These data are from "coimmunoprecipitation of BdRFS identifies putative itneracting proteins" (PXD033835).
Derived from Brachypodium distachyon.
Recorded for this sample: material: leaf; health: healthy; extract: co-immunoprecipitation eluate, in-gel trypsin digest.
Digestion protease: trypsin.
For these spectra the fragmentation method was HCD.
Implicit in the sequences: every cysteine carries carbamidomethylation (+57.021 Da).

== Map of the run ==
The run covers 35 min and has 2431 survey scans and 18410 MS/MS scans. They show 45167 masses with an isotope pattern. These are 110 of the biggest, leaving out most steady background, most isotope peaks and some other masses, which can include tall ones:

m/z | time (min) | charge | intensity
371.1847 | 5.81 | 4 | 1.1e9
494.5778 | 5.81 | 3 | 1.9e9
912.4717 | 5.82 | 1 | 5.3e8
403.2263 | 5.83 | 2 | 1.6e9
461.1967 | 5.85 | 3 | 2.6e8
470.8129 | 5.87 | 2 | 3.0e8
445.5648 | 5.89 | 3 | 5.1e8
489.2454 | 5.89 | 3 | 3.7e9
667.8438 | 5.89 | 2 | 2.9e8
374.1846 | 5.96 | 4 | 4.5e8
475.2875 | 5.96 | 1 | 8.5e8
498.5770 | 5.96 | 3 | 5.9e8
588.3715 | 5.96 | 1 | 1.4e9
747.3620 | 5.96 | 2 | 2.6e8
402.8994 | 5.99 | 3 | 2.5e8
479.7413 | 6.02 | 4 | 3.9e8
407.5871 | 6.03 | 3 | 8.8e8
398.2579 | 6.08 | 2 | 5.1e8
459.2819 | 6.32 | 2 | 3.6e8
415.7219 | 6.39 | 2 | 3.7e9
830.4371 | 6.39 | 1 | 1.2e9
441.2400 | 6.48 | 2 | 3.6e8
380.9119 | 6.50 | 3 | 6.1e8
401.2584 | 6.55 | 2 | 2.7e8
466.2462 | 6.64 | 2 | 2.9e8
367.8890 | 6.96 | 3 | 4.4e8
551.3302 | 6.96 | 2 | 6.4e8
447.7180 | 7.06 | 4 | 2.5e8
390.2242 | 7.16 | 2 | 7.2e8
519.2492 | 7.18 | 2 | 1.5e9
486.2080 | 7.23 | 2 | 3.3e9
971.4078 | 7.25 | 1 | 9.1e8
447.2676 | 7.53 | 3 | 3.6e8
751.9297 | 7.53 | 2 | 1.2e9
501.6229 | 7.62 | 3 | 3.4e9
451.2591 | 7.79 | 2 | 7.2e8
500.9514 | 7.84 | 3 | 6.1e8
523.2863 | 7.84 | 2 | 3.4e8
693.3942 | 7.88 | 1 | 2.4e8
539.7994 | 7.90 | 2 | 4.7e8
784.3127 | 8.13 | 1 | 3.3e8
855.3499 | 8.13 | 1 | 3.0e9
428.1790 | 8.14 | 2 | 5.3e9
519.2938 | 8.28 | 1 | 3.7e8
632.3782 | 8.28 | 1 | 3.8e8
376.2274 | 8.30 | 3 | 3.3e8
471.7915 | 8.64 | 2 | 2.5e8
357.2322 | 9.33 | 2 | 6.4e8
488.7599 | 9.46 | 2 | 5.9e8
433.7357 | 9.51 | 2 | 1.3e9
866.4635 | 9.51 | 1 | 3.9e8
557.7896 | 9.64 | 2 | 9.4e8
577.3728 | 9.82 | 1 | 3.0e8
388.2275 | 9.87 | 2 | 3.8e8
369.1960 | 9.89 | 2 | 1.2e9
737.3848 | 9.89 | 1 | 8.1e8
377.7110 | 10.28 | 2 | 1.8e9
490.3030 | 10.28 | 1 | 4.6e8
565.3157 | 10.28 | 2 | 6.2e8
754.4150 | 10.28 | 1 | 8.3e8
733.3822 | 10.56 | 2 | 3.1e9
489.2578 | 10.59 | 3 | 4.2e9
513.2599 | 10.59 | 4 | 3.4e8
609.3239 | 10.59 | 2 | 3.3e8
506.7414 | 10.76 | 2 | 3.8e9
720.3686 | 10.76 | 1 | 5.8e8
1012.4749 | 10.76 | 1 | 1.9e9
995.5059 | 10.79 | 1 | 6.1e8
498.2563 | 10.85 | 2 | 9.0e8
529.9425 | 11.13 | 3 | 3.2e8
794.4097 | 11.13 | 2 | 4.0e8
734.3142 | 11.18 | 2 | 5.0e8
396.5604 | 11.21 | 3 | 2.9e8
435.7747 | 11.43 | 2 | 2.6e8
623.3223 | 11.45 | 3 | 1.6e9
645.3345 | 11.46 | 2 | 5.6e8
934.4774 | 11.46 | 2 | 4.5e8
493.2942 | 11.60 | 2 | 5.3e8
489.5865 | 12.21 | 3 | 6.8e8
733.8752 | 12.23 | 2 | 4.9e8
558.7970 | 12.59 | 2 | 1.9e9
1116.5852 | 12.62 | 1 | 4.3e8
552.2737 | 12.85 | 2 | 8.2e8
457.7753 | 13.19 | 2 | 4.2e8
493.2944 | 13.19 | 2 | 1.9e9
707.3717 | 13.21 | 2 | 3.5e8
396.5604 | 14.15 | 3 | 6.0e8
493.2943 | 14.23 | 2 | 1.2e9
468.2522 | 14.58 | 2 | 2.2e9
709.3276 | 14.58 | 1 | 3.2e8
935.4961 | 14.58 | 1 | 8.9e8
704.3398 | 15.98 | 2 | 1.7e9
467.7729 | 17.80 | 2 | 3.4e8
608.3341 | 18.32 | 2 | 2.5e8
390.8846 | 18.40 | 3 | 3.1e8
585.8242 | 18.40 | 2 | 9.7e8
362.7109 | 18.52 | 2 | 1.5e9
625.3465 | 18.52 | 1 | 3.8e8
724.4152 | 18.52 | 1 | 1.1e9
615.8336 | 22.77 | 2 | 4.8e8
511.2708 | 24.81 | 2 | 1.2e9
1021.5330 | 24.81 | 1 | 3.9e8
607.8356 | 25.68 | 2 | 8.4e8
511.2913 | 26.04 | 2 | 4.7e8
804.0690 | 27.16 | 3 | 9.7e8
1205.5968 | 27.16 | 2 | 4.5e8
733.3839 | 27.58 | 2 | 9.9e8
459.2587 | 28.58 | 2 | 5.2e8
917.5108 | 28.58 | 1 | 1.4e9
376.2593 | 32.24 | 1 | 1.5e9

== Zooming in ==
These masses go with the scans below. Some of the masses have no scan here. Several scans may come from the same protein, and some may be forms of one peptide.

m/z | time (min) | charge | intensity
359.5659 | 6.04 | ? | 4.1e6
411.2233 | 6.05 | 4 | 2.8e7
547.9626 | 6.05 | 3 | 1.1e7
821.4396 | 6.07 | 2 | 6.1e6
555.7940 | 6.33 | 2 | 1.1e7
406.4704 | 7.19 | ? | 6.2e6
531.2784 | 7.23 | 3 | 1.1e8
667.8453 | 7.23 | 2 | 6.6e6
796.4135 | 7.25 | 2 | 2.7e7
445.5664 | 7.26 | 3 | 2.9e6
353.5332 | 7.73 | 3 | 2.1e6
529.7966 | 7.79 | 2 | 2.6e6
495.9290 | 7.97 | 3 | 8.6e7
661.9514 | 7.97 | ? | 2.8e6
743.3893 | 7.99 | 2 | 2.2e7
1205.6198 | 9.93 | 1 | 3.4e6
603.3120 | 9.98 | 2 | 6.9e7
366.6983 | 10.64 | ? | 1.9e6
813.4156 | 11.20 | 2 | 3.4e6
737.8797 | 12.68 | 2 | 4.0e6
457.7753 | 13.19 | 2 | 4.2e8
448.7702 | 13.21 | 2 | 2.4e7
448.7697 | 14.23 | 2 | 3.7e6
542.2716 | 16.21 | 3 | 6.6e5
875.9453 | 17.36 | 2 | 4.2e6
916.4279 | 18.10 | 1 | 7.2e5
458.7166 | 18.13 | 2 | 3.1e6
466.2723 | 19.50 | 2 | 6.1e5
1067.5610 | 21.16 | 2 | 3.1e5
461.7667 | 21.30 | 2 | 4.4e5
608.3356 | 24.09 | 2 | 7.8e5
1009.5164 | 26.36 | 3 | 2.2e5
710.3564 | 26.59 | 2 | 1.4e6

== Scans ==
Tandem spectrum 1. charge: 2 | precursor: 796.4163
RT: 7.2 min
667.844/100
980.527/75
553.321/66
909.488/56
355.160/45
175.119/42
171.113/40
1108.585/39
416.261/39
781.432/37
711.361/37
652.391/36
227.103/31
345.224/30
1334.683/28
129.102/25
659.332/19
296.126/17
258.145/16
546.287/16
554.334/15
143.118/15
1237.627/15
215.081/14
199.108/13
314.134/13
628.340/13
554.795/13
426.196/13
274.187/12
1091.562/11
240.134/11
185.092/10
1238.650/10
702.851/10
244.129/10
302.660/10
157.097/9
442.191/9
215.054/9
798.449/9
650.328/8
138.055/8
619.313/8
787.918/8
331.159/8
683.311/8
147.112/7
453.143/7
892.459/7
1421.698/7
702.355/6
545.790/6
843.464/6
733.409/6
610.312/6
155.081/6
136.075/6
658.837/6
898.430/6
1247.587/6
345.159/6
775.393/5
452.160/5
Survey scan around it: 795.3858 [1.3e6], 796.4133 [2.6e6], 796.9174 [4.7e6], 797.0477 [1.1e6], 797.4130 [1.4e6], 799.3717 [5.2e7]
Possible peptides:
#1 VASPEQAQEVHAAVR (0.99)
Protein: Triosephosphate isomerase (LOC100829343, I1IS83)
Marked peaks: {"143.118": "a2", "157.097": "internal-SP-CO", "171.113": "b2", "175.119": "y1", "185.092": "internal-SP", "199.108": "internal-PE-CO", "227.103": "internal-PE", "240.134": "b3-H2O", "258.145": "b3", "274.187": "y2", "296.126": "internal-SPE-H2O", "314.134": "internal-SPE", "345.224": "y3", "355.160": "internal-PEQ", "416.261": "y4", "426.196": "internal-PEQA", "442.191": "internal-SPEQ", "545.790": "y10-H2O++", "546.287": "y10-NH3++", "553.321": "y5", "554.795": "y10++", "610.312": "y11-H2O++", "619.313": "y11++", "652.391": "y6", "658.837": "y12-H2O++", "659.332": "y12-NH3++", "667.844": "y12++", "702.355": "y13-H2O++", "702.851": "y13-NH3++", "711.361": "y13++", "781.432": "y7", "892.459": "y8-NH3", "909.488": "y8", "980.527": "y9", "1091.562": "y10-NH3", "1108.585": "y10", "1237.627": "y11", "1334.683": "y12"}

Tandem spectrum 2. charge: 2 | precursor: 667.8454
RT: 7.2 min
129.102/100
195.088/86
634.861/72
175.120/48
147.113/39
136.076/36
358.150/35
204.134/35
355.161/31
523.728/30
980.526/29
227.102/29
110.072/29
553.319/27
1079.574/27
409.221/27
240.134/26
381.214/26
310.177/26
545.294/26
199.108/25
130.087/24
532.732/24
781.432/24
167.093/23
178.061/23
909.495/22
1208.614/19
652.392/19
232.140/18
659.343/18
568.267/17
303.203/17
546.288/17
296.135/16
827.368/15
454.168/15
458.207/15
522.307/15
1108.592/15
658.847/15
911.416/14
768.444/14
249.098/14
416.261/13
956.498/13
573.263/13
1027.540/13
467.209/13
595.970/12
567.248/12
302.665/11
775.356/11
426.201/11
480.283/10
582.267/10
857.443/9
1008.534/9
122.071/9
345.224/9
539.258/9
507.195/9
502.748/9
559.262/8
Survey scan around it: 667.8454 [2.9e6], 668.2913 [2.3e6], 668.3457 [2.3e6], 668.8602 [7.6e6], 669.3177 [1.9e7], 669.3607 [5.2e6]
Against scan 1, this peptide measures about 257.14 Da lighter. The two peak together, so the shorter may have broken off the longer in the ion source. The peaks in common include that scan's y3, y4, y5, y6, y7, y8, y9 and y10.
Possible peptides:
#1 PEQAQEVHAAVR (0.99)
Protein: Triosephosphate isomerase (LOC100829343, I1IS83)
Marked peaks: {"110.072": "immonium H", "175.120": "y1", "199.108": "a2", "227.102": "b2", "345.224": "y3", "355.161": "b3", "416.261": "y4", "426.201": "b4", "546.288": "y10-NH3++", "553.319": "y5", "652.392": "y6", "658.847": "precursor-H2O++", "659.343": "precursor-H2O++ isotope", "781.432": "y7", "909.495": "y8", "980.526": "y9", "1108.592": "y10"}

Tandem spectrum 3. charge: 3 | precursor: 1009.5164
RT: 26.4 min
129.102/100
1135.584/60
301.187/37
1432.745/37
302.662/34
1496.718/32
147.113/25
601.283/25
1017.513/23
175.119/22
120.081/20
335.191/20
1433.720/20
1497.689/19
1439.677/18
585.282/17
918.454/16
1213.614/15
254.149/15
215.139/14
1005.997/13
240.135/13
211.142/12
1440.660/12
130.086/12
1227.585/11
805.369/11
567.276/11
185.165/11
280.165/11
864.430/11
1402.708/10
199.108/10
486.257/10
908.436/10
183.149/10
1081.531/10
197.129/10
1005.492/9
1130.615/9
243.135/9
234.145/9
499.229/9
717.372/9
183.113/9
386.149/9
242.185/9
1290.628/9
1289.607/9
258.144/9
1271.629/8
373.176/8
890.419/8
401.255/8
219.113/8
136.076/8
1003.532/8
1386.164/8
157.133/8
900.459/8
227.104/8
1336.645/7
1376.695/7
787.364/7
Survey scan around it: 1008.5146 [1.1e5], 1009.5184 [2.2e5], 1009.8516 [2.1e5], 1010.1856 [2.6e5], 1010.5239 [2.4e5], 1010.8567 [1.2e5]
Possible peptides:
#1 KEDIDGFLVGGASLKGPDFATICNSVTSK (0.99)
Protein: Triosephosphate isomerase (LOC100829343, I1IS83)
Marked peaks: {"120.081": "immonium F", "129.102": "y1-H2O", "130.086": "y1-NH3", "147.113": "y1", "234.145": "y2", "240.135": "b2-H2O", "258.144": "b2", "335.191": "y3", "373.176": "b3", "486.257": "b4", "601.283": "b5", "787.364": "b7-H2O", "805.369": "b7", "900.459": "b18++", "908.436": "y8", "918.454": "b8", "1005.492": "y20++", "1005.997": "y20++ isotope", "1017.513": "b9", "1213.614": "y24++", "1227.585": "y11", "1271.629": "b13-H2O", "1376.695": "y27-NH3++", "1402.708": "b14", "1439.677": "y13", "1496.718": "y14"}

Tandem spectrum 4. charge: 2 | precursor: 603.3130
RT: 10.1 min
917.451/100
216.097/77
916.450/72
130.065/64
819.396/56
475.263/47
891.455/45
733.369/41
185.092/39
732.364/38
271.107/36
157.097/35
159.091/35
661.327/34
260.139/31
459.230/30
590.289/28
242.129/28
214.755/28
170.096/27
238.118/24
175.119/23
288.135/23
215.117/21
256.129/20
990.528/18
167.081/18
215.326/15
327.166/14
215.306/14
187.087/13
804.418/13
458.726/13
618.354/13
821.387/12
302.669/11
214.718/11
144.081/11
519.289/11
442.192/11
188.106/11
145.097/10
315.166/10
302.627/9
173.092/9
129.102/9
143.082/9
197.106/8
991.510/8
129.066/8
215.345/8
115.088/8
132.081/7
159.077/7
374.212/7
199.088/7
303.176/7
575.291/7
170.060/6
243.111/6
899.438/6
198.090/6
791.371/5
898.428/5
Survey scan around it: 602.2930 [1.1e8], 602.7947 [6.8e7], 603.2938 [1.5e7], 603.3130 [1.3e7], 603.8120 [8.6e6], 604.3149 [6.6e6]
Possible peptides:
#1 TNVSADVASSVR (0.99)
Protein: Triosephosphate isomerase (LOC100829343, I1IS83)
Marked peaks: {"175.119": "y1", "188.106": "a2", "198.090": "b2-H2O", "216.097": "b2", "315.166": "b3", "519.289": "y5", "618.354": "y6", "804.418": "y8", "891.455": "y9", "990.528": "y10"}

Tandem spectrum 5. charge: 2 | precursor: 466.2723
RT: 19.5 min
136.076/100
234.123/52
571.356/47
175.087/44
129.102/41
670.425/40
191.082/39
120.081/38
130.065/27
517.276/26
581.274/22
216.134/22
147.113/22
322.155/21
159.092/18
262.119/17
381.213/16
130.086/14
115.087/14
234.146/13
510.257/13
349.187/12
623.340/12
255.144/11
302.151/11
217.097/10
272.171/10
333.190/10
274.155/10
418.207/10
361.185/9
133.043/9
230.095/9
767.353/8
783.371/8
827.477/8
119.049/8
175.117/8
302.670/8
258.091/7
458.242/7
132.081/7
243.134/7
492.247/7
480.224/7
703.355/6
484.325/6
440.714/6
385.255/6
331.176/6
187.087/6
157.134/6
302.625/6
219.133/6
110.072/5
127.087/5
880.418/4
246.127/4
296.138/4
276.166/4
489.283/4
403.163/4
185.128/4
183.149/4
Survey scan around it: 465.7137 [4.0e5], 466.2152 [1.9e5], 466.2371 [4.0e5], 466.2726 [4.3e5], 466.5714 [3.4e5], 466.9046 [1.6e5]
Possible peptides:
#1 NFVSVIPR (0.99)
Protein: NAD(P)-binding domain-containing protein (LOC100821539, I1H5E3)
Marked peaks: {"120.081": "immonium F", "175.117": "y1", "234.123": "a2", "255.144": "y2-NH3", "262.119": "b2", "272.171": "y2", "333.190": "a3", "361.185": "b3", "385.255": "y3", "484.325": "y4", "571.356": "y5", "670.425": "y6"}

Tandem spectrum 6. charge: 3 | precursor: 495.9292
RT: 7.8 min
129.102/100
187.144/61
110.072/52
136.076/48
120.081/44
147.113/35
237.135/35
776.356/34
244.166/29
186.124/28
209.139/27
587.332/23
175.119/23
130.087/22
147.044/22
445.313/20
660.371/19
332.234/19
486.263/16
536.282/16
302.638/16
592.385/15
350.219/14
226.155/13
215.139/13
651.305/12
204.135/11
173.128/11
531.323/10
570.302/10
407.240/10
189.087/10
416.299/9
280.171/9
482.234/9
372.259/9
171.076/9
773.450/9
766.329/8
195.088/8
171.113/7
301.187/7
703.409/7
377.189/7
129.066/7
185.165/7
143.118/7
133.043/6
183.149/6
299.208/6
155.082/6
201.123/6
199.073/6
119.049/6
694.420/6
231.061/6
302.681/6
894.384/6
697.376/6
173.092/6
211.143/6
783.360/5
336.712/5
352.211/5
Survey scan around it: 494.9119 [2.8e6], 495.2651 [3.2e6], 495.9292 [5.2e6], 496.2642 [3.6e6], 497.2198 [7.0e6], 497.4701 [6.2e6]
Possible peptides:
#1 HVIGEDDQFIGKK (0.99)
Protein: Triosephosphate isomerase (LOC100829343, I1IS83)
Marked peaks: {"110.072": "immonium H", "120.081": "immonium F", "129.102": "y1-H2O", "130.087": "y1-NH3", "147.113": "y1", "209.139": "a2", "237.135": "b2", "299.208": "internal-IGK", "332.234": "y3", "350.219": "b3", "352.211": "y6-NH3++", "407.240": "b4", "445.313": "y4", "536.282": "b5", "592.385": "y5", "651.305": "b6", "703.409": "y6-NH3", "766.329": "b7", "894.384": "b8"}

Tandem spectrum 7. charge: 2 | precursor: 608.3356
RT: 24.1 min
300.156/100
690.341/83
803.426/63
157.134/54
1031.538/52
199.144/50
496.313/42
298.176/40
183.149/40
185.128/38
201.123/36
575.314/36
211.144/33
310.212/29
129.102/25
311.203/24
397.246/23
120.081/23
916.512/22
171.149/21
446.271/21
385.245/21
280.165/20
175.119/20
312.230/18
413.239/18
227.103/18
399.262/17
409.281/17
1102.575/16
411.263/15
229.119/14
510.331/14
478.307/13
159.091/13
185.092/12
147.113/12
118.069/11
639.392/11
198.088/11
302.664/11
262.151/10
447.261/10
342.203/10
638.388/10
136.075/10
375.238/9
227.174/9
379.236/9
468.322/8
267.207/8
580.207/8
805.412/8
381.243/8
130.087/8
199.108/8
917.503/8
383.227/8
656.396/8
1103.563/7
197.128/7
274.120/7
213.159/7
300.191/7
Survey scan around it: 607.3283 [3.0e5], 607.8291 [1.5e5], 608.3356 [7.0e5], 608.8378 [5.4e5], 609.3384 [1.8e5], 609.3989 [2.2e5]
Possible peptides:
#1 LADLLDEAISR (0.99)
Protein: arginine--tRNA ligase (LOC100829801, A0A0Q3G7M1)
Marked peaks: {"157.134": "a2", "175.119": "y1", "185.128": "b2", "201.123": "internal-IS", "227.174": "internal-LL", "229.119": "internal-DL", "262.151": "y2", "300.156": "b3", "342.203": "internal-DLL", "375.238": "y3", "385.245": "a4", "413.239": "b4", "446.271": "y4", "575.314": "y5", "690.341": "y6", "803.426": "y7", "916.512": "y8", "1031.538": "y9", "1102.575": "y10"}

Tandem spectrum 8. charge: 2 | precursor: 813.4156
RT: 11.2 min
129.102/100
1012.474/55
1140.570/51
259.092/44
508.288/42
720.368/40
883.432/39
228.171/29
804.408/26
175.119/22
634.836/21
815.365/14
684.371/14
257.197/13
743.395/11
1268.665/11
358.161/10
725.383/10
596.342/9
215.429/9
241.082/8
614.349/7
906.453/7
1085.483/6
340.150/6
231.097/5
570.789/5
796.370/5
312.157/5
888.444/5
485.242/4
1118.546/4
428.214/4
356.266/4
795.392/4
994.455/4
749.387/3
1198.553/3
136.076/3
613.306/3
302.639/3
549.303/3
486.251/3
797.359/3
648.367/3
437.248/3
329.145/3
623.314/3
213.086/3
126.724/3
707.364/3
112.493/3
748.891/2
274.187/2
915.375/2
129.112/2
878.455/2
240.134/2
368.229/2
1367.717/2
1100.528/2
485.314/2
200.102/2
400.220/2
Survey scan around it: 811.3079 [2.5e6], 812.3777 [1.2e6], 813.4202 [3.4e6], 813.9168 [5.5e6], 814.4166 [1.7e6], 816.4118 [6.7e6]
Possible peptides: no confident match

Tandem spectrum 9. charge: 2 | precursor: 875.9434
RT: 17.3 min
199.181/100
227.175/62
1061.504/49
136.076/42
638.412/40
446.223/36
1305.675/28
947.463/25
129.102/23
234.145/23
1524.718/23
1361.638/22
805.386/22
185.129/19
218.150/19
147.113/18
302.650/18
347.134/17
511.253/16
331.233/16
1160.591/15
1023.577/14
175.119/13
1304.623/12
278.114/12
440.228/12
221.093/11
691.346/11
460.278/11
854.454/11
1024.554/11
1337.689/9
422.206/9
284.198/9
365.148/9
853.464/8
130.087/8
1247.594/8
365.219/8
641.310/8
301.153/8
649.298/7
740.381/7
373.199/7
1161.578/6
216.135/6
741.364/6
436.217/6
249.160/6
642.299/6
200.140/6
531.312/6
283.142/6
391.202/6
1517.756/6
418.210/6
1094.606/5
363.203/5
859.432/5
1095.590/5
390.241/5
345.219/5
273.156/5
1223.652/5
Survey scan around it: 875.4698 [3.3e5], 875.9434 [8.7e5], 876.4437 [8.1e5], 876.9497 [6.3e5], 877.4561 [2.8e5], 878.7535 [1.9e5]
Possible peptides:
#1 IIYGGSVNAANCAELAK (0.99)
Protein: Triosephosphate isomerase (LOC100829343, I1IS83)
Marked peaks: {"129.102": "y1-H2O", "130.087": "y1-NH3", "136.076": "immonium Y", "147.113": "y1", "185.129": "internal-LA", "199.181": "a2", "200.140": "y2-H2O", "218.150": "y2", "221.093": "internal-YG", "227.175": "b2", "278.114": "internal-YGG", "283.142": "internal-SVN-H2O", "301.153": "internal-SVN", "331.233": "y3", "365.148": "internal-YGGS", "390.241": "b3", "460.278": "y4", "531.312": "y5", "691.346": "y6", "805.386": "y7", "947.463": "y9", "1061.504": "y10", "1160.591": "y11", "1247.594": "y12", "1304.623": "y13", "1361.638": "y14", "1524.718": "y15"}

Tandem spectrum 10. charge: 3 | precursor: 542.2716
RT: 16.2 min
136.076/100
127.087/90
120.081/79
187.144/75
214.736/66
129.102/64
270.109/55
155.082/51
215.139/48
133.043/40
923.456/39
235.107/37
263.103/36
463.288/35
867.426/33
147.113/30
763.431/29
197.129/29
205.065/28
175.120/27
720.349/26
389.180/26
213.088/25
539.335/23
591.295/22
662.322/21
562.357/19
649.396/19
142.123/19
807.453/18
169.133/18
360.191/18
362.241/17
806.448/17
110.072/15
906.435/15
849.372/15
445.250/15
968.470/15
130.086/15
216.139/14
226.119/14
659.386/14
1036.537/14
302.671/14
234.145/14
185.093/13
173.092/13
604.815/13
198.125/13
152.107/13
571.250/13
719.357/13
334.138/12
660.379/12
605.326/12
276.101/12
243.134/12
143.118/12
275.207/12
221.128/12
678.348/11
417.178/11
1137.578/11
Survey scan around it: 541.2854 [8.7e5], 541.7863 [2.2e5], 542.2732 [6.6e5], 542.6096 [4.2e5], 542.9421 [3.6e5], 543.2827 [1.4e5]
Possible peptides:
#1 GPDFATICNSVTSKK (0.99)
Protein: Triosephosphate isomerase (LOC100829343, I1IS83)
Marked peaks: {"120.081": "immonium F", "127.087": "a2", "129.102": "y1-H2O", "130.086": "y1-NH3", "133.043": "immonium C(cam)", "147.113": "y1", "155.082": "b2", "270.109": "b3", "275.207": "y2", "334.138": "internal-DFA", "362.241": "y3", "389.180": "a4", "417.178": "b4", "463.288": "y4", "562.357": "y5", "571.250": "b6-H2O", "604.815": "y11++", "649.396": "y6", "678.348": "y12++", "763.431": "y7", "906.435": "y8-NH3", "923.456": "y8", "1036.537": "y9"}

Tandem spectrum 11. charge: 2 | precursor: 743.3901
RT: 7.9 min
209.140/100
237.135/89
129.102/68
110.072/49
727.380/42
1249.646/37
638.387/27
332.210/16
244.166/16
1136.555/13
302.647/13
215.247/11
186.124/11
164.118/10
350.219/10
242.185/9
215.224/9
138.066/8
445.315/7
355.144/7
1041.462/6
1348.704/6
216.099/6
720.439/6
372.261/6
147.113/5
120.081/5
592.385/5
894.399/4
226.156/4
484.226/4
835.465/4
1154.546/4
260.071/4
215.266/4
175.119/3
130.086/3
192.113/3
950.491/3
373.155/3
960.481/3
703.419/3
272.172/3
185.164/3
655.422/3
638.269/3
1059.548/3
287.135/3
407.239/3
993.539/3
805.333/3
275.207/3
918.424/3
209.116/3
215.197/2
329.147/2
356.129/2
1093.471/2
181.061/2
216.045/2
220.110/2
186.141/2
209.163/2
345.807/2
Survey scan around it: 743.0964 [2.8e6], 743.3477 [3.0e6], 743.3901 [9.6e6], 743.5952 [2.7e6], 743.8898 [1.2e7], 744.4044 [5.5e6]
The same neutral mass as scan 6, at another charge and at about the same time. The peaks in common include scan 6's b2, b3, b4, b8, y1, y4 and y5.
Possible peptides:
#1 HVIGEDDQFIGKK (0.99)
Protein: Triosephosphate isomerase (LOC100829343, I1IS83)
Marked peaks: {"110.072": "immonium H", "120.081": "immonium F", "129.102": "y1-H2O", "130.086": "y1-NH3", "147.113": "y1", "186.124": "internal-GK", "209.140": "a2", "237.135": "b2", "275.207": "y2", "332.210": "b3-H2O", "350.219": "b3", "407.239": "b4", "445.315": "y4", "592.385": "y5", "703.419": "y6-NH3", "720.439": "y6", "835.465": "y7", "894.399": "b8", "950.491": "y8", "1041.462": "b9", "1136.555": "y10", "1154.546": "b10", "1249.646": "y11", "1348.704": "y12"}

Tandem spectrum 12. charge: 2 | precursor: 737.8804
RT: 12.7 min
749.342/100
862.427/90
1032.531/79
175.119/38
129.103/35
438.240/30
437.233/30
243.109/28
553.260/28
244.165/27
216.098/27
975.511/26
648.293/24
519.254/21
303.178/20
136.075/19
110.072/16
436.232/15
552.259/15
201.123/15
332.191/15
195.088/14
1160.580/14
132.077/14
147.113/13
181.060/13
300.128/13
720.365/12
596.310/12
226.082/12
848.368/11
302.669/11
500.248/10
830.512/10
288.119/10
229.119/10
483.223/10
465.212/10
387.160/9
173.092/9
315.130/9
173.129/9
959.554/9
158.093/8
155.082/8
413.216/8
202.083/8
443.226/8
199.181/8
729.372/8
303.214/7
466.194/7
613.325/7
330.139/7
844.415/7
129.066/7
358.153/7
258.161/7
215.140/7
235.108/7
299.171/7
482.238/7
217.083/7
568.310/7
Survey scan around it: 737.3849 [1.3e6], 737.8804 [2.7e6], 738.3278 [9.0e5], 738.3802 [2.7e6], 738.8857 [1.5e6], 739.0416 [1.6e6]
Possible peptides:
#1 LSNQGLITESEGAR (0.99)
Protein: arginine--tRNA ligase (LOC100829801, A0A0Q3G7M1)
Marked peaks: {"129.066": "internal-GA", "158.093": "y1-NH3", "173.129": "a2", "175.119": "y1", "201.123": "b2", "202.083": "internal-SN", "215.140": "internal-IT", "217.083": "internal-ES", "243.109": "internal-NQ", "299.171": "internal-QGL", "300.128": "internal-NQG", "303.178": "y3", "330.139": "internal-SNQ", "387.160": "internal-SNQG", "413.216": "internal-NQGL", "443.226": "b4", "482.238": "b5-H2O", "483.223": "b5-NH3", "500.248": "b5", "519.254": "y5", "596.310": "b6-NH3", "613.325": "b6", "648.293": "y6", "729.372": "precursor-NH3++", "749.342": "y7", "844.415": "y8-H2O", "862.427": "y8", "975.511": "y9", "1032.531": "y10", "1160.580": "y11"}

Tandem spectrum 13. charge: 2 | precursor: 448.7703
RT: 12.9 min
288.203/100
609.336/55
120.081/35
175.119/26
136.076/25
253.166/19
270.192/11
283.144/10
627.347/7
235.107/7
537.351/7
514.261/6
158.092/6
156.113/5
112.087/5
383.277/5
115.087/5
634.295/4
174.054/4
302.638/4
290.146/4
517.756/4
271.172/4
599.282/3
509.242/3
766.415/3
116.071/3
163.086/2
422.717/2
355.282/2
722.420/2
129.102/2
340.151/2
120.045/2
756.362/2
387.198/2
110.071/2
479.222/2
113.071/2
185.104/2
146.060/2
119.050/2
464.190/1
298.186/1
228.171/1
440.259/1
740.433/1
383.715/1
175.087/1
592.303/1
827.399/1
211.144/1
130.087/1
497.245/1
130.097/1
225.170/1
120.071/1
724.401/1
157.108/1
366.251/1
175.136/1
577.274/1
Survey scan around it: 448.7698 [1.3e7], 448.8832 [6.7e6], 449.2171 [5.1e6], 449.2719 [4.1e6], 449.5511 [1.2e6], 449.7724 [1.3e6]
Possible peptides:
#1 RLIED[Dehydrated]LR (0.60)
#2 RLIE[Dehydrated]DLR (0.30)
Protein: RING-type E3 ubiquitin transferase (LOC100824267, I1GRX6)
Marked peaks (best match): {"112.087": "immonium R-NH3", "157.108": "y1-H2O", "158.092": "y1-NH3", "175.119": "y1", "253.166": "b2-NH3", "270.192": "b2", "288.203": "y2", "340.151": "internal-IED[Dehydrated]", "355.282": "a3", "366.251": "b3-NH3", "383.277": "b3", "440.259": "precursor-NH3++", "514.261": "y4", "592.303": "b5-NH3", "609.336": "b5", "627.347": "y5", "722.420": "b6", "740.433": "y6"}

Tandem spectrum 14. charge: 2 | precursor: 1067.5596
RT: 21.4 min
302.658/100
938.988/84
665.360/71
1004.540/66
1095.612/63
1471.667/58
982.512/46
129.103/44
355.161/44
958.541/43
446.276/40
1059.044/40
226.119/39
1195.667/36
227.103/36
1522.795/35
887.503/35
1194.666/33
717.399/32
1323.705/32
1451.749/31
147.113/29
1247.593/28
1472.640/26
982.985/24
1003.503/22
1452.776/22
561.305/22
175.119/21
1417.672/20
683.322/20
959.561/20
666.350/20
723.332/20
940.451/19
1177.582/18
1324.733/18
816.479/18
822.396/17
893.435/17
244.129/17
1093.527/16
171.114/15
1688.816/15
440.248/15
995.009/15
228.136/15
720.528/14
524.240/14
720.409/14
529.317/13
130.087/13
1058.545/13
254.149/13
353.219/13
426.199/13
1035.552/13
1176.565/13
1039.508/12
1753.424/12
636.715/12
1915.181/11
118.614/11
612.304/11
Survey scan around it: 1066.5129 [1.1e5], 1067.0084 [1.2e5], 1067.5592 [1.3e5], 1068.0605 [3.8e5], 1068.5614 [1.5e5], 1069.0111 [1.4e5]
Relative to scan 1, the neutral mass is about 542.29 Da heavier. Recurring here: that scan's b2. Moved by the same mass: scan 1's y1 to 717.399 (y5 here), y2 to 816.479 (y6 here), y3 to 887.503 (y7 here), y4 to 958.541 (y8 here), y5 to 1095.612 (y9 here).
Possible peptides:
#1 VASPEQAQEVHAAVRDWLK (0.99)
Protein: Triosephosphate isomerase (LOC100829343, I1IS83)
Marked peaks: {"129.103": "y1-H2O", "130.087": "y1-NH3", "147.113": "y1", "171.114": "b2", "227.103": "internal-PE", "355.161": "internal-PEQ", "426.199": "internal-PEQA", "446.276": "y3", "561.305": "y4", "612.304": "b6", "717.399": "y5", "816.479": "y6", "887.503": "y7", "938.988": "y16++", "940.451": "b9", "958.541": "y8", "982.512": "y17++", "1039.508": "b10", "1058.545": "precursor-H2O++", "1059.044": "precursor-NH3++", "1095.612": "y9", "1176.565": "b11", "1194.666": "y10", "1195.667": "y10 isotope", "1247.593": "b12", "1323.705": "y11", "1451.749": "y12", "1522.795": "y13", "1688.816": "b16"}

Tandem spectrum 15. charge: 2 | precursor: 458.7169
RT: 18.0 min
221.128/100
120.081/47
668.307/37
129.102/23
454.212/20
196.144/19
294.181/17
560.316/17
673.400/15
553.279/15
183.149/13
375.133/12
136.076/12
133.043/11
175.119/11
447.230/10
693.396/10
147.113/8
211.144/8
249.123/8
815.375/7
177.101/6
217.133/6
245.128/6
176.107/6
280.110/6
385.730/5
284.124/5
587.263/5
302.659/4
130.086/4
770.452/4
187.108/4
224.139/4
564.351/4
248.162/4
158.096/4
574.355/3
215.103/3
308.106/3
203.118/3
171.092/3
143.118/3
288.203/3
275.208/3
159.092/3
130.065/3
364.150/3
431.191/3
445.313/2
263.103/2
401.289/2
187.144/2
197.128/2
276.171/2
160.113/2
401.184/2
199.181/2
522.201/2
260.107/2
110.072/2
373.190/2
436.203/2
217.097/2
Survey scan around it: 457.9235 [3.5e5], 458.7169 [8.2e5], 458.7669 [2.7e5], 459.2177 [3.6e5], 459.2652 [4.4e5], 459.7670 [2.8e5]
Possible peptides:
#1 TFDVCFK (0.99)
Protein: Triosephosphate isomerase (LOC100829343, I1IS83)
Marked peaks: {"120.081": "immonium F", "129.102": "y1-H2O", "130.086": "y1-NH3", "133.043": "immonium C(cam)", "147.113": "y1", "187.108": "internal-DV-CO", "215.103": "internal-DV", "221.128": "a2", "249.123": "b2", "260.107": "internal-VC", "263.103": "internal-FD", "276.171": "y2-H2O", "280.110": "internal-CF-CO", "294.181": "y2", "308.106": "internal-CF", "364.150": "b3", "375.133": "internal-DVC", "436.203": "y3-H2O", "454.212": "y3", "522.201": "internal-FDVC", "553.279": "y4", "668.307": "y5", "815.375": "y6"}

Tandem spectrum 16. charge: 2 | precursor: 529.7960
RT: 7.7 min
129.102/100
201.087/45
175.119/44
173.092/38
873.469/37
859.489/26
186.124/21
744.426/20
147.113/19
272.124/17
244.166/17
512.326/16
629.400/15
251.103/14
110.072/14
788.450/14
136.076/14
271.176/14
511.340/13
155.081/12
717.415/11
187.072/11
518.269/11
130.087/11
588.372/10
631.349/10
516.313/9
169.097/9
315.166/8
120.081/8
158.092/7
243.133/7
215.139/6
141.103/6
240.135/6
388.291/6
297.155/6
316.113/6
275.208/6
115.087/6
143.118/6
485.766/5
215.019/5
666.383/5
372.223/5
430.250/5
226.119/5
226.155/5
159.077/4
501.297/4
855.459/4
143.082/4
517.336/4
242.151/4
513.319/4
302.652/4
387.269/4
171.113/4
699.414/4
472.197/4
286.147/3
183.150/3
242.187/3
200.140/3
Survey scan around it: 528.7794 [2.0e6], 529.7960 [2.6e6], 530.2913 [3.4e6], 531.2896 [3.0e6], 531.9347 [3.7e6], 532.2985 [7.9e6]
Possible peptides:
#1 GKEDLEIVR (0.99)
Protein: Selenoprotein O (LOC100838071, I1GYQ8)
Marked peaks: {"158.092": "y1-NH3", "169.097": "b2-NH3", "175.119": "y1", "186.124": "b2", "297.155": "b3-H2O", "315.166": "b3", "387.269": "y3", "516.313": "y4", "629.400": "y5", "744.426": "y6", "855.459": "y7-H2O", "873.469": "y7"}

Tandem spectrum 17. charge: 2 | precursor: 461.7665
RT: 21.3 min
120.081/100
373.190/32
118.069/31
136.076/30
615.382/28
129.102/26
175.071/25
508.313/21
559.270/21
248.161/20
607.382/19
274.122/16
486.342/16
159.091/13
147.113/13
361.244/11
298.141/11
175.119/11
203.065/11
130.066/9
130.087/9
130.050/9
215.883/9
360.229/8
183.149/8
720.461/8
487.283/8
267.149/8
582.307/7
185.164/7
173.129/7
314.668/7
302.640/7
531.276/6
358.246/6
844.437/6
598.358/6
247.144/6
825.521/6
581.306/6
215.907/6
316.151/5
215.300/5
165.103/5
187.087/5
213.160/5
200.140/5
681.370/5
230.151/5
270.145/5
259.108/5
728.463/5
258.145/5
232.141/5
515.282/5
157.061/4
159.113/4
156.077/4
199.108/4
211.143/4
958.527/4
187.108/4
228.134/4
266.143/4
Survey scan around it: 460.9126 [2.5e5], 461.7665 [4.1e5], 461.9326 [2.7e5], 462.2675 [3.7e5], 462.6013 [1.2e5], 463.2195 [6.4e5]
Possible peptides:
#1 DSLVFLTK (0.99)
Protein: Carboxypeptidase (LOC100822724, I1H093)
Marked peaks: {"120.081": "immonium F", "129.102": "y1-H2O", "130.087": "y1-NH3", "147.113": "y1", "175.071": "a2", "203.065": "b2", "230.151": "y2-H2O", "248.161": "y2", "298.141": "b3-H2O", "316.151": "b3", "360.229": "internal-LVF", "361.244": "y3", "508.313": "y4", "607.382": "y5", "720.461": "y6"}

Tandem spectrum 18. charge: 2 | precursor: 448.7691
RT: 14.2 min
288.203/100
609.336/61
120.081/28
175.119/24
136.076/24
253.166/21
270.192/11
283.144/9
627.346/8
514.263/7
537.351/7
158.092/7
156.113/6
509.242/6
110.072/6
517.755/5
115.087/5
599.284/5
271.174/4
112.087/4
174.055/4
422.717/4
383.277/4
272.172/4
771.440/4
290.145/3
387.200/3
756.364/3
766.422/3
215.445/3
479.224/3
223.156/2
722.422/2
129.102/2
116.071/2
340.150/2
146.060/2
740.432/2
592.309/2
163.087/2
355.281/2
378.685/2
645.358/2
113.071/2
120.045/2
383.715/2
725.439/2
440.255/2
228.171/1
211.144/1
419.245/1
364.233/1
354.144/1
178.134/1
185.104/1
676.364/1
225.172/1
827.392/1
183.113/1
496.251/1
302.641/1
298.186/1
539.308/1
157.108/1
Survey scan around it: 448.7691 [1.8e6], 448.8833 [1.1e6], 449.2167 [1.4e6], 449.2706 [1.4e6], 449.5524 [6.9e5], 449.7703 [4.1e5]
Possible peptides:
#1 RLIED[Dehydrated]LR (0.60)
#2 RLIE[Dehydrated]DLR (0.30)
Protein: RING-type E3 ubiquitin transferase (LOC100824267, I1GRX6)
Marked peaks (best match): {"112.087": "immonium R-NH3", "157.108": "y1-H2O", "158.092": "y1-NH3", "175.119": "y1", "253.166": "b2-NH3", "270.192": "b2", "271.174": "y2-NH3", "288.203": "y2", "340.150": "internal-IED[Dehydrated]", "355.281": "a3", "383.277": "b3", "440.255": "precursor-NH3++", "496.251": "y4-H2O", "514.263": "y4", "592.309": "b5-NH3", "609.336": "b5", "627.346": "y5", "722.422": "b6", "740.432": "y6"}

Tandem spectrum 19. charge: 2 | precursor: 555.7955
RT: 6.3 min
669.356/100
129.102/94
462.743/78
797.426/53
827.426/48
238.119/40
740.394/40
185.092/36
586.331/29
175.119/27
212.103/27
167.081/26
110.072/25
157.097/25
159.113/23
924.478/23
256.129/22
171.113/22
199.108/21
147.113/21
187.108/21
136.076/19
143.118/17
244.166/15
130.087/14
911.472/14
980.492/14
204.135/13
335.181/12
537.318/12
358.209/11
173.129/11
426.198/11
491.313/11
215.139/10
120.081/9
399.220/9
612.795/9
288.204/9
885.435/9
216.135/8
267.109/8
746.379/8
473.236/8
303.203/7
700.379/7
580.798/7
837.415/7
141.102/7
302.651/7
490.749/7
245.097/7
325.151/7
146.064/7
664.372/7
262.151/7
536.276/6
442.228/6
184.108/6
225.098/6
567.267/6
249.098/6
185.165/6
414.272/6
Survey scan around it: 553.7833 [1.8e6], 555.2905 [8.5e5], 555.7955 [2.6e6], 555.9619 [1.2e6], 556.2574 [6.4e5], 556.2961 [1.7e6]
Possible peptides:
#1 VSPSAPVDNPK (0.99)
Protein: Selenoprotein O (LOC100838071, I1GYQ8)
Marked peaks: {"129.102": "y1-H2O", "130.087": "y1-NH3", "147.113": "y1", "159.113": "a2", "187.108": "b2", "238.119": "internal-PSA-H2O", "244.166": "y2", "256.129": "internal-PSA", "335.181": "y6++", "358.209": "y3", "426.198": "internal-PVDN", "442.228": "b5", "462.743": "y9++", "473.236": "y4", "669.356": "y6", "740.394": "y7", "827.426": "y8", "924.478": "y9"}

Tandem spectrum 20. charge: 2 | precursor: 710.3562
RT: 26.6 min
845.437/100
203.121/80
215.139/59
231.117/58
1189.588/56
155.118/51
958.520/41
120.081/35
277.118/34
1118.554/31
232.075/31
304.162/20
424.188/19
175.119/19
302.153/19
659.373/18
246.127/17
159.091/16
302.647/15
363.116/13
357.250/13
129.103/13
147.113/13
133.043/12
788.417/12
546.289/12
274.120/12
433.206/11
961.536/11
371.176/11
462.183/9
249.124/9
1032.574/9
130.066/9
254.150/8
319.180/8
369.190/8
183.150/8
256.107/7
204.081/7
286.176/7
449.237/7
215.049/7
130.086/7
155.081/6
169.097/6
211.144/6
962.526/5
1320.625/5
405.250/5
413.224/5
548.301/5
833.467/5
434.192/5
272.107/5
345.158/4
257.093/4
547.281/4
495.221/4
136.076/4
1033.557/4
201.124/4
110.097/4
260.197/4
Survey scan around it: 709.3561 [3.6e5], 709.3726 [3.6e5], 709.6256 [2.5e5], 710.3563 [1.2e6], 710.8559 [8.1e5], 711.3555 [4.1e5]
Possible peptides:
#1 VMACIGELLEER (0.99)
Protein: Triosephosphate isomerase (LOC100829343, I1IS83)
Marked peaks: {"133.043": "immonium C(cam)", "175.119": "y1", "203.121": "a2", "204.081": "internal-AC-CO", "231.117": "b2", "232.075": "internal-AC", "246.127": "internal-CI-CO", "274.120": "internal-CI", "302.153": "b3", "304.162": "y2", "345.158": "internal-ACI", "363.116": "internal-MAC", "433.206": "y3", "434.192": "a4", "462.183": "b4", "546.289": "y4", "659.373": "y5", "788.417": "y6", "845.437": "y7", "958.520": "y8", "1118.554": "y9", "1189.588": "y10", "1320.625": "y11"}

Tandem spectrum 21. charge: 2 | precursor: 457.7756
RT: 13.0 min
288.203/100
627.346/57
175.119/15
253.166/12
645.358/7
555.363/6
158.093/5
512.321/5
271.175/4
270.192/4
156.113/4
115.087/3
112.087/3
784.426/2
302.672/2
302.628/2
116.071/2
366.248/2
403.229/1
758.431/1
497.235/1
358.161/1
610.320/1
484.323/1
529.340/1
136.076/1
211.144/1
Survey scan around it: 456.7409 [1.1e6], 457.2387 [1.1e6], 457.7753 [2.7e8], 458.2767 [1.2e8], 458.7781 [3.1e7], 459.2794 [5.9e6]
Possible peptides:
#1 LRELDLR (0.45)
#2 RLIEDLR (0.15)
Marked peaks (best match): {"112.087": "immonium R-NH3", "158.093": "y1-NH3", "175.119": "y1", "253.166": "b2-NH3", "270.192": "b2", "271.175": "y2-NH3", "288.203": "y2", "358.161": "internal-ELD", "403.229": "y3", "484.323": "a4", "512.321": "b4", "610.320": "b5-NH3", "627.346": "b5", "645.358": "y5", "784.426": "y6-NH3"}

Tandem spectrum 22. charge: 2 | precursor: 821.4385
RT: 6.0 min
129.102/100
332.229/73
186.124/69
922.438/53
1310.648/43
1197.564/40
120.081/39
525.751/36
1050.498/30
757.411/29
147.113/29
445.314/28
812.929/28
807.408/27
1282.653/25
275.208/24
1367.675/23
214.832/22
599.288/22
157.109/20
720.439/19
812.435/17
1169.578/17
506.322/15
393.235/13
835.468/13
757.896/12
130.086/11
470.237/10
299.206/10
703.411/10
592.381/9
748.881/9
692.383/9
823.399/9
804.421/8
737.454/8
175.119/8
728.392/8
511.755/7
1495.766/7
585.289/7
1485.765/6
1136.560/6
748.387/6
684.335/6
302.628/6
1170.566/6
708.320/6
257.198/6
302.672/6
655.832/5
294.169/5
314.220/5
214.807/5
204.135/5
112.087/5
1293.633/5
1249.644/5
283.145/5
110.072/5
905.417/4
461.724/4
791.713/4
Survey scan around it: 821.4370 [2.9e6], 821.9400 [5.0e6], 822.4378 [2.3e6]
Compared with scan 6, this peptide measures about 156.10 Da heavier. Recurring here: scan 6's y1, y3, y4 and y5. Moved by the same mass: that scan's b2 to 393.235 (b3 here), b3 to 506.322 (b4 here), b5 to 692.383 (b6 here), b6 to 807.408 (b7 here), b7 to 922.438 (b8 here).
Possible peptides:
#1 RHVIGEDDQFIGKK (0.99)
Protein: Triosephosphate isomerase (LOC100829343, I1IS83)
Marked peaks: {"110.072": "immonium H", "112.087": "immonium R-NH3", "120.081": "immonium F", "129.102": "y1-H2O", "130.086": "y1-NH3", "147.113": "y1", "186.124": "internal-GK", "257.198": "y2-H2O", "275.208": "y2", "294.169": "b2", "299.206": "internal-IGK", "314.220": "y3-H2O", "332.229": "y3", "393.235": "b3", "445.314": "y4", "461.724": "b8++", "506.322": "b4", "525.751": "b9++", "592.381": "y5", "599.288": "b10++", "655.832": "b11++", "684.335": "b12++", "692.383": "b6", "703.411": "y6-NH3", "720.439": "y6", "748.387": "b13++", "807.408": "b7", "812.435": "precursor-H2O++", "812.929": "precursor-NH3++", "835.468": "y7", "905.417": "b8-NH3", "922.438": "b8", "1050.498": "b9", "1136.560": "y10", "1169.578": "a10", "1197.564": "b10", "1249.644": "y11", "1282.653": "a11", "1293.633": "b11-NH3", "1310.648": "b11", "1367.675": "b12", "1485.765": "y13", "1495.766": "b13"}

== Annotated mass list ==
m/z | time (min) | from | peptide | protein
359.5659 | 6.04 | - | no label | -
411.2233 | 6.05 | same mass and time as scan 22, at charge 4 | RHVIGEDDQFIGKK | Triosephosphate isomerase (I1IS83)
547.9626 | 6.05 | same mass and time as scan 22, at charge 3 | RHVIGEDDQFIGKK | Triosephosphate isomerase (I1IS83)
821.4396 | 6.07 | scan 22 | RHVIGEDDQFIGKK | Triosephosphate isomerase (I1IS83)
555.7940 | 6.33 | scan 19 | VSPSAPVDNPK | Selenoprotein O (I1GYQ8)
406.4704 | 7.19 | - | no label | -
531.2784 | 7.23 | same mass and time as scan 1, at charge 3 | VASPEQAQEVHAAVR | Triosephosphate isomerase (I1IS83)
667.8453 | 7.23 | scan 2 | PEQAQEVHAAVR | Triosephosphate isomerase (I1IS83)
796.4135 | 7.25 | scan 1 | VASPEQAQEVHAAVR | Triosephosphate isomerase (I1IS83)
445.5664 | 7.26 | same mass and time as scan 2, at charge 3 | PEQAQEVHAAVR | Triosephosphate isomerase (I1IS83)
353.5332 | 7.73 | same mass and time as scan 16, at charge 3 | GKEDLEIVR | Selenoprotein O (I1GYQ8)
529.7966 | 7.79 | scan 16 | GKEDLEIVR | Selenoprotein O (I1GYQ8)
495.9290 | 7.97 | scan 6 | HVIGEDDQFIGKK | Triosephosphate isomerase (I1IS83)
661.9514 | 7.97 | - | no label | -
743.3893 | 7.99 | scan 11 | HVIGEDDQFIGKK | Triosephosphate isomerase (I1IS83)
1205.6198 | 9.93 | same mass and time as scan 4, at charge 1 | TNVSADVASSVR | Triosephosphate isomerase (I1IS83)
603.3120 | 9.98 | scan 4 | TNVSADVASSVR | Triosephosphate isomerase (I1IS83)
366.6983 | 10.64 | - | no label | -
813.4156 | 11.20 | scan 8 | no label | -
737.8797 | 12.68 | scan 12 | LSNQGLITESEGAR | arginine--tRNA ligase (A0A0Q3G7M1)
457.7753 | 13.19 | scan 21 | LRELDLR (only a guess) | -
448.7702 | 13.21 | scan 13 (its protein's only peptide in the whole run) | RLIED[Dehydrated]LR (site uncertain) | RING-type E3 ubiquitin transferase (I1GRX6) (rests on one peptide)
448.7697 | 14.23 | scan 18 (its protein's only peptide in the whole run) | RLIED[Dehydrated]LR (site uncertain) | RING-type E3 ubiquitin transferase (I1GRX6) (rests on one peptide)
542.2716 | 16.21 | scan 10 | GPDFATICNSVTSKK | Triosephosphate isomerase (I1IS83)
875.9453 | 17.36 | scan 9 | IIYGGSVNAANCAELAK | Triosephosphate isomerase (I1IS83)
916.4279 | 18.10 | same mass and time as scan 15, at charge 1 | TFDVCFK | Triosephosphate isomerase (I1IS83)
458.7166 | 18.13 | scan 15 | TFDVCFK | Triosephosphate isomerase (I1IS83)
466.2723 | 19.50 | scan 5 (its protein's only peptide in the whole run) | NFVSVIPR | NAD(P)-binding domain-containing protein (I1H5E3) (rests on one peptide)
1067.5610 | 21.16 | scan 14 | VASPEQAQEVHAAVRDWLK | Triosephosphate isomerase (I1IS83)
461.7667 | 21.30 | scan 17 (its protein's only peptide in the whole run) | DSLVFLTK | Carboxypeptidase (I1H093) (rests on one peptide)
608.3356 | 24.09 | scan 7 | LADLLDEAISR | arginine--tRNA ligase (A0A0Q3G7M1)
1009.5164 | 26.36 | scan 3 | KEDIDGFLVGGASLKGPDFATICNSVTSK | Triosephosphate isomerase (I1IS83)
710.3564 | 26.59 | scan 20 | VMACIGELLEER | Triosephosphate isomerase (I1IS83)

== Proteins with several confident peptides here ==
- Scans 1, 2, 3, 4, 6, 9, 10, 11, 14, 15, 20 and 22: 11 peptides of Triosephosphate isomerase (LOC100829343, I1IS83). These scans cover residues 146-159, 170-181, 186-192 and 222-299 of its 302 residues.
- Scans 7 and 12: 2 peptides of arginine--tRNA ligase (LOC100829801, A0A0Q3G7M1). These scans cover residues 298-311 and 415-425 of its 606 residues.
- Scans 16 and 19: 2 peptides of Selenoprotein O (LOC100838071, I1GYQ8). These scans cover residues 124-134 and 302-310 of its 631 residues.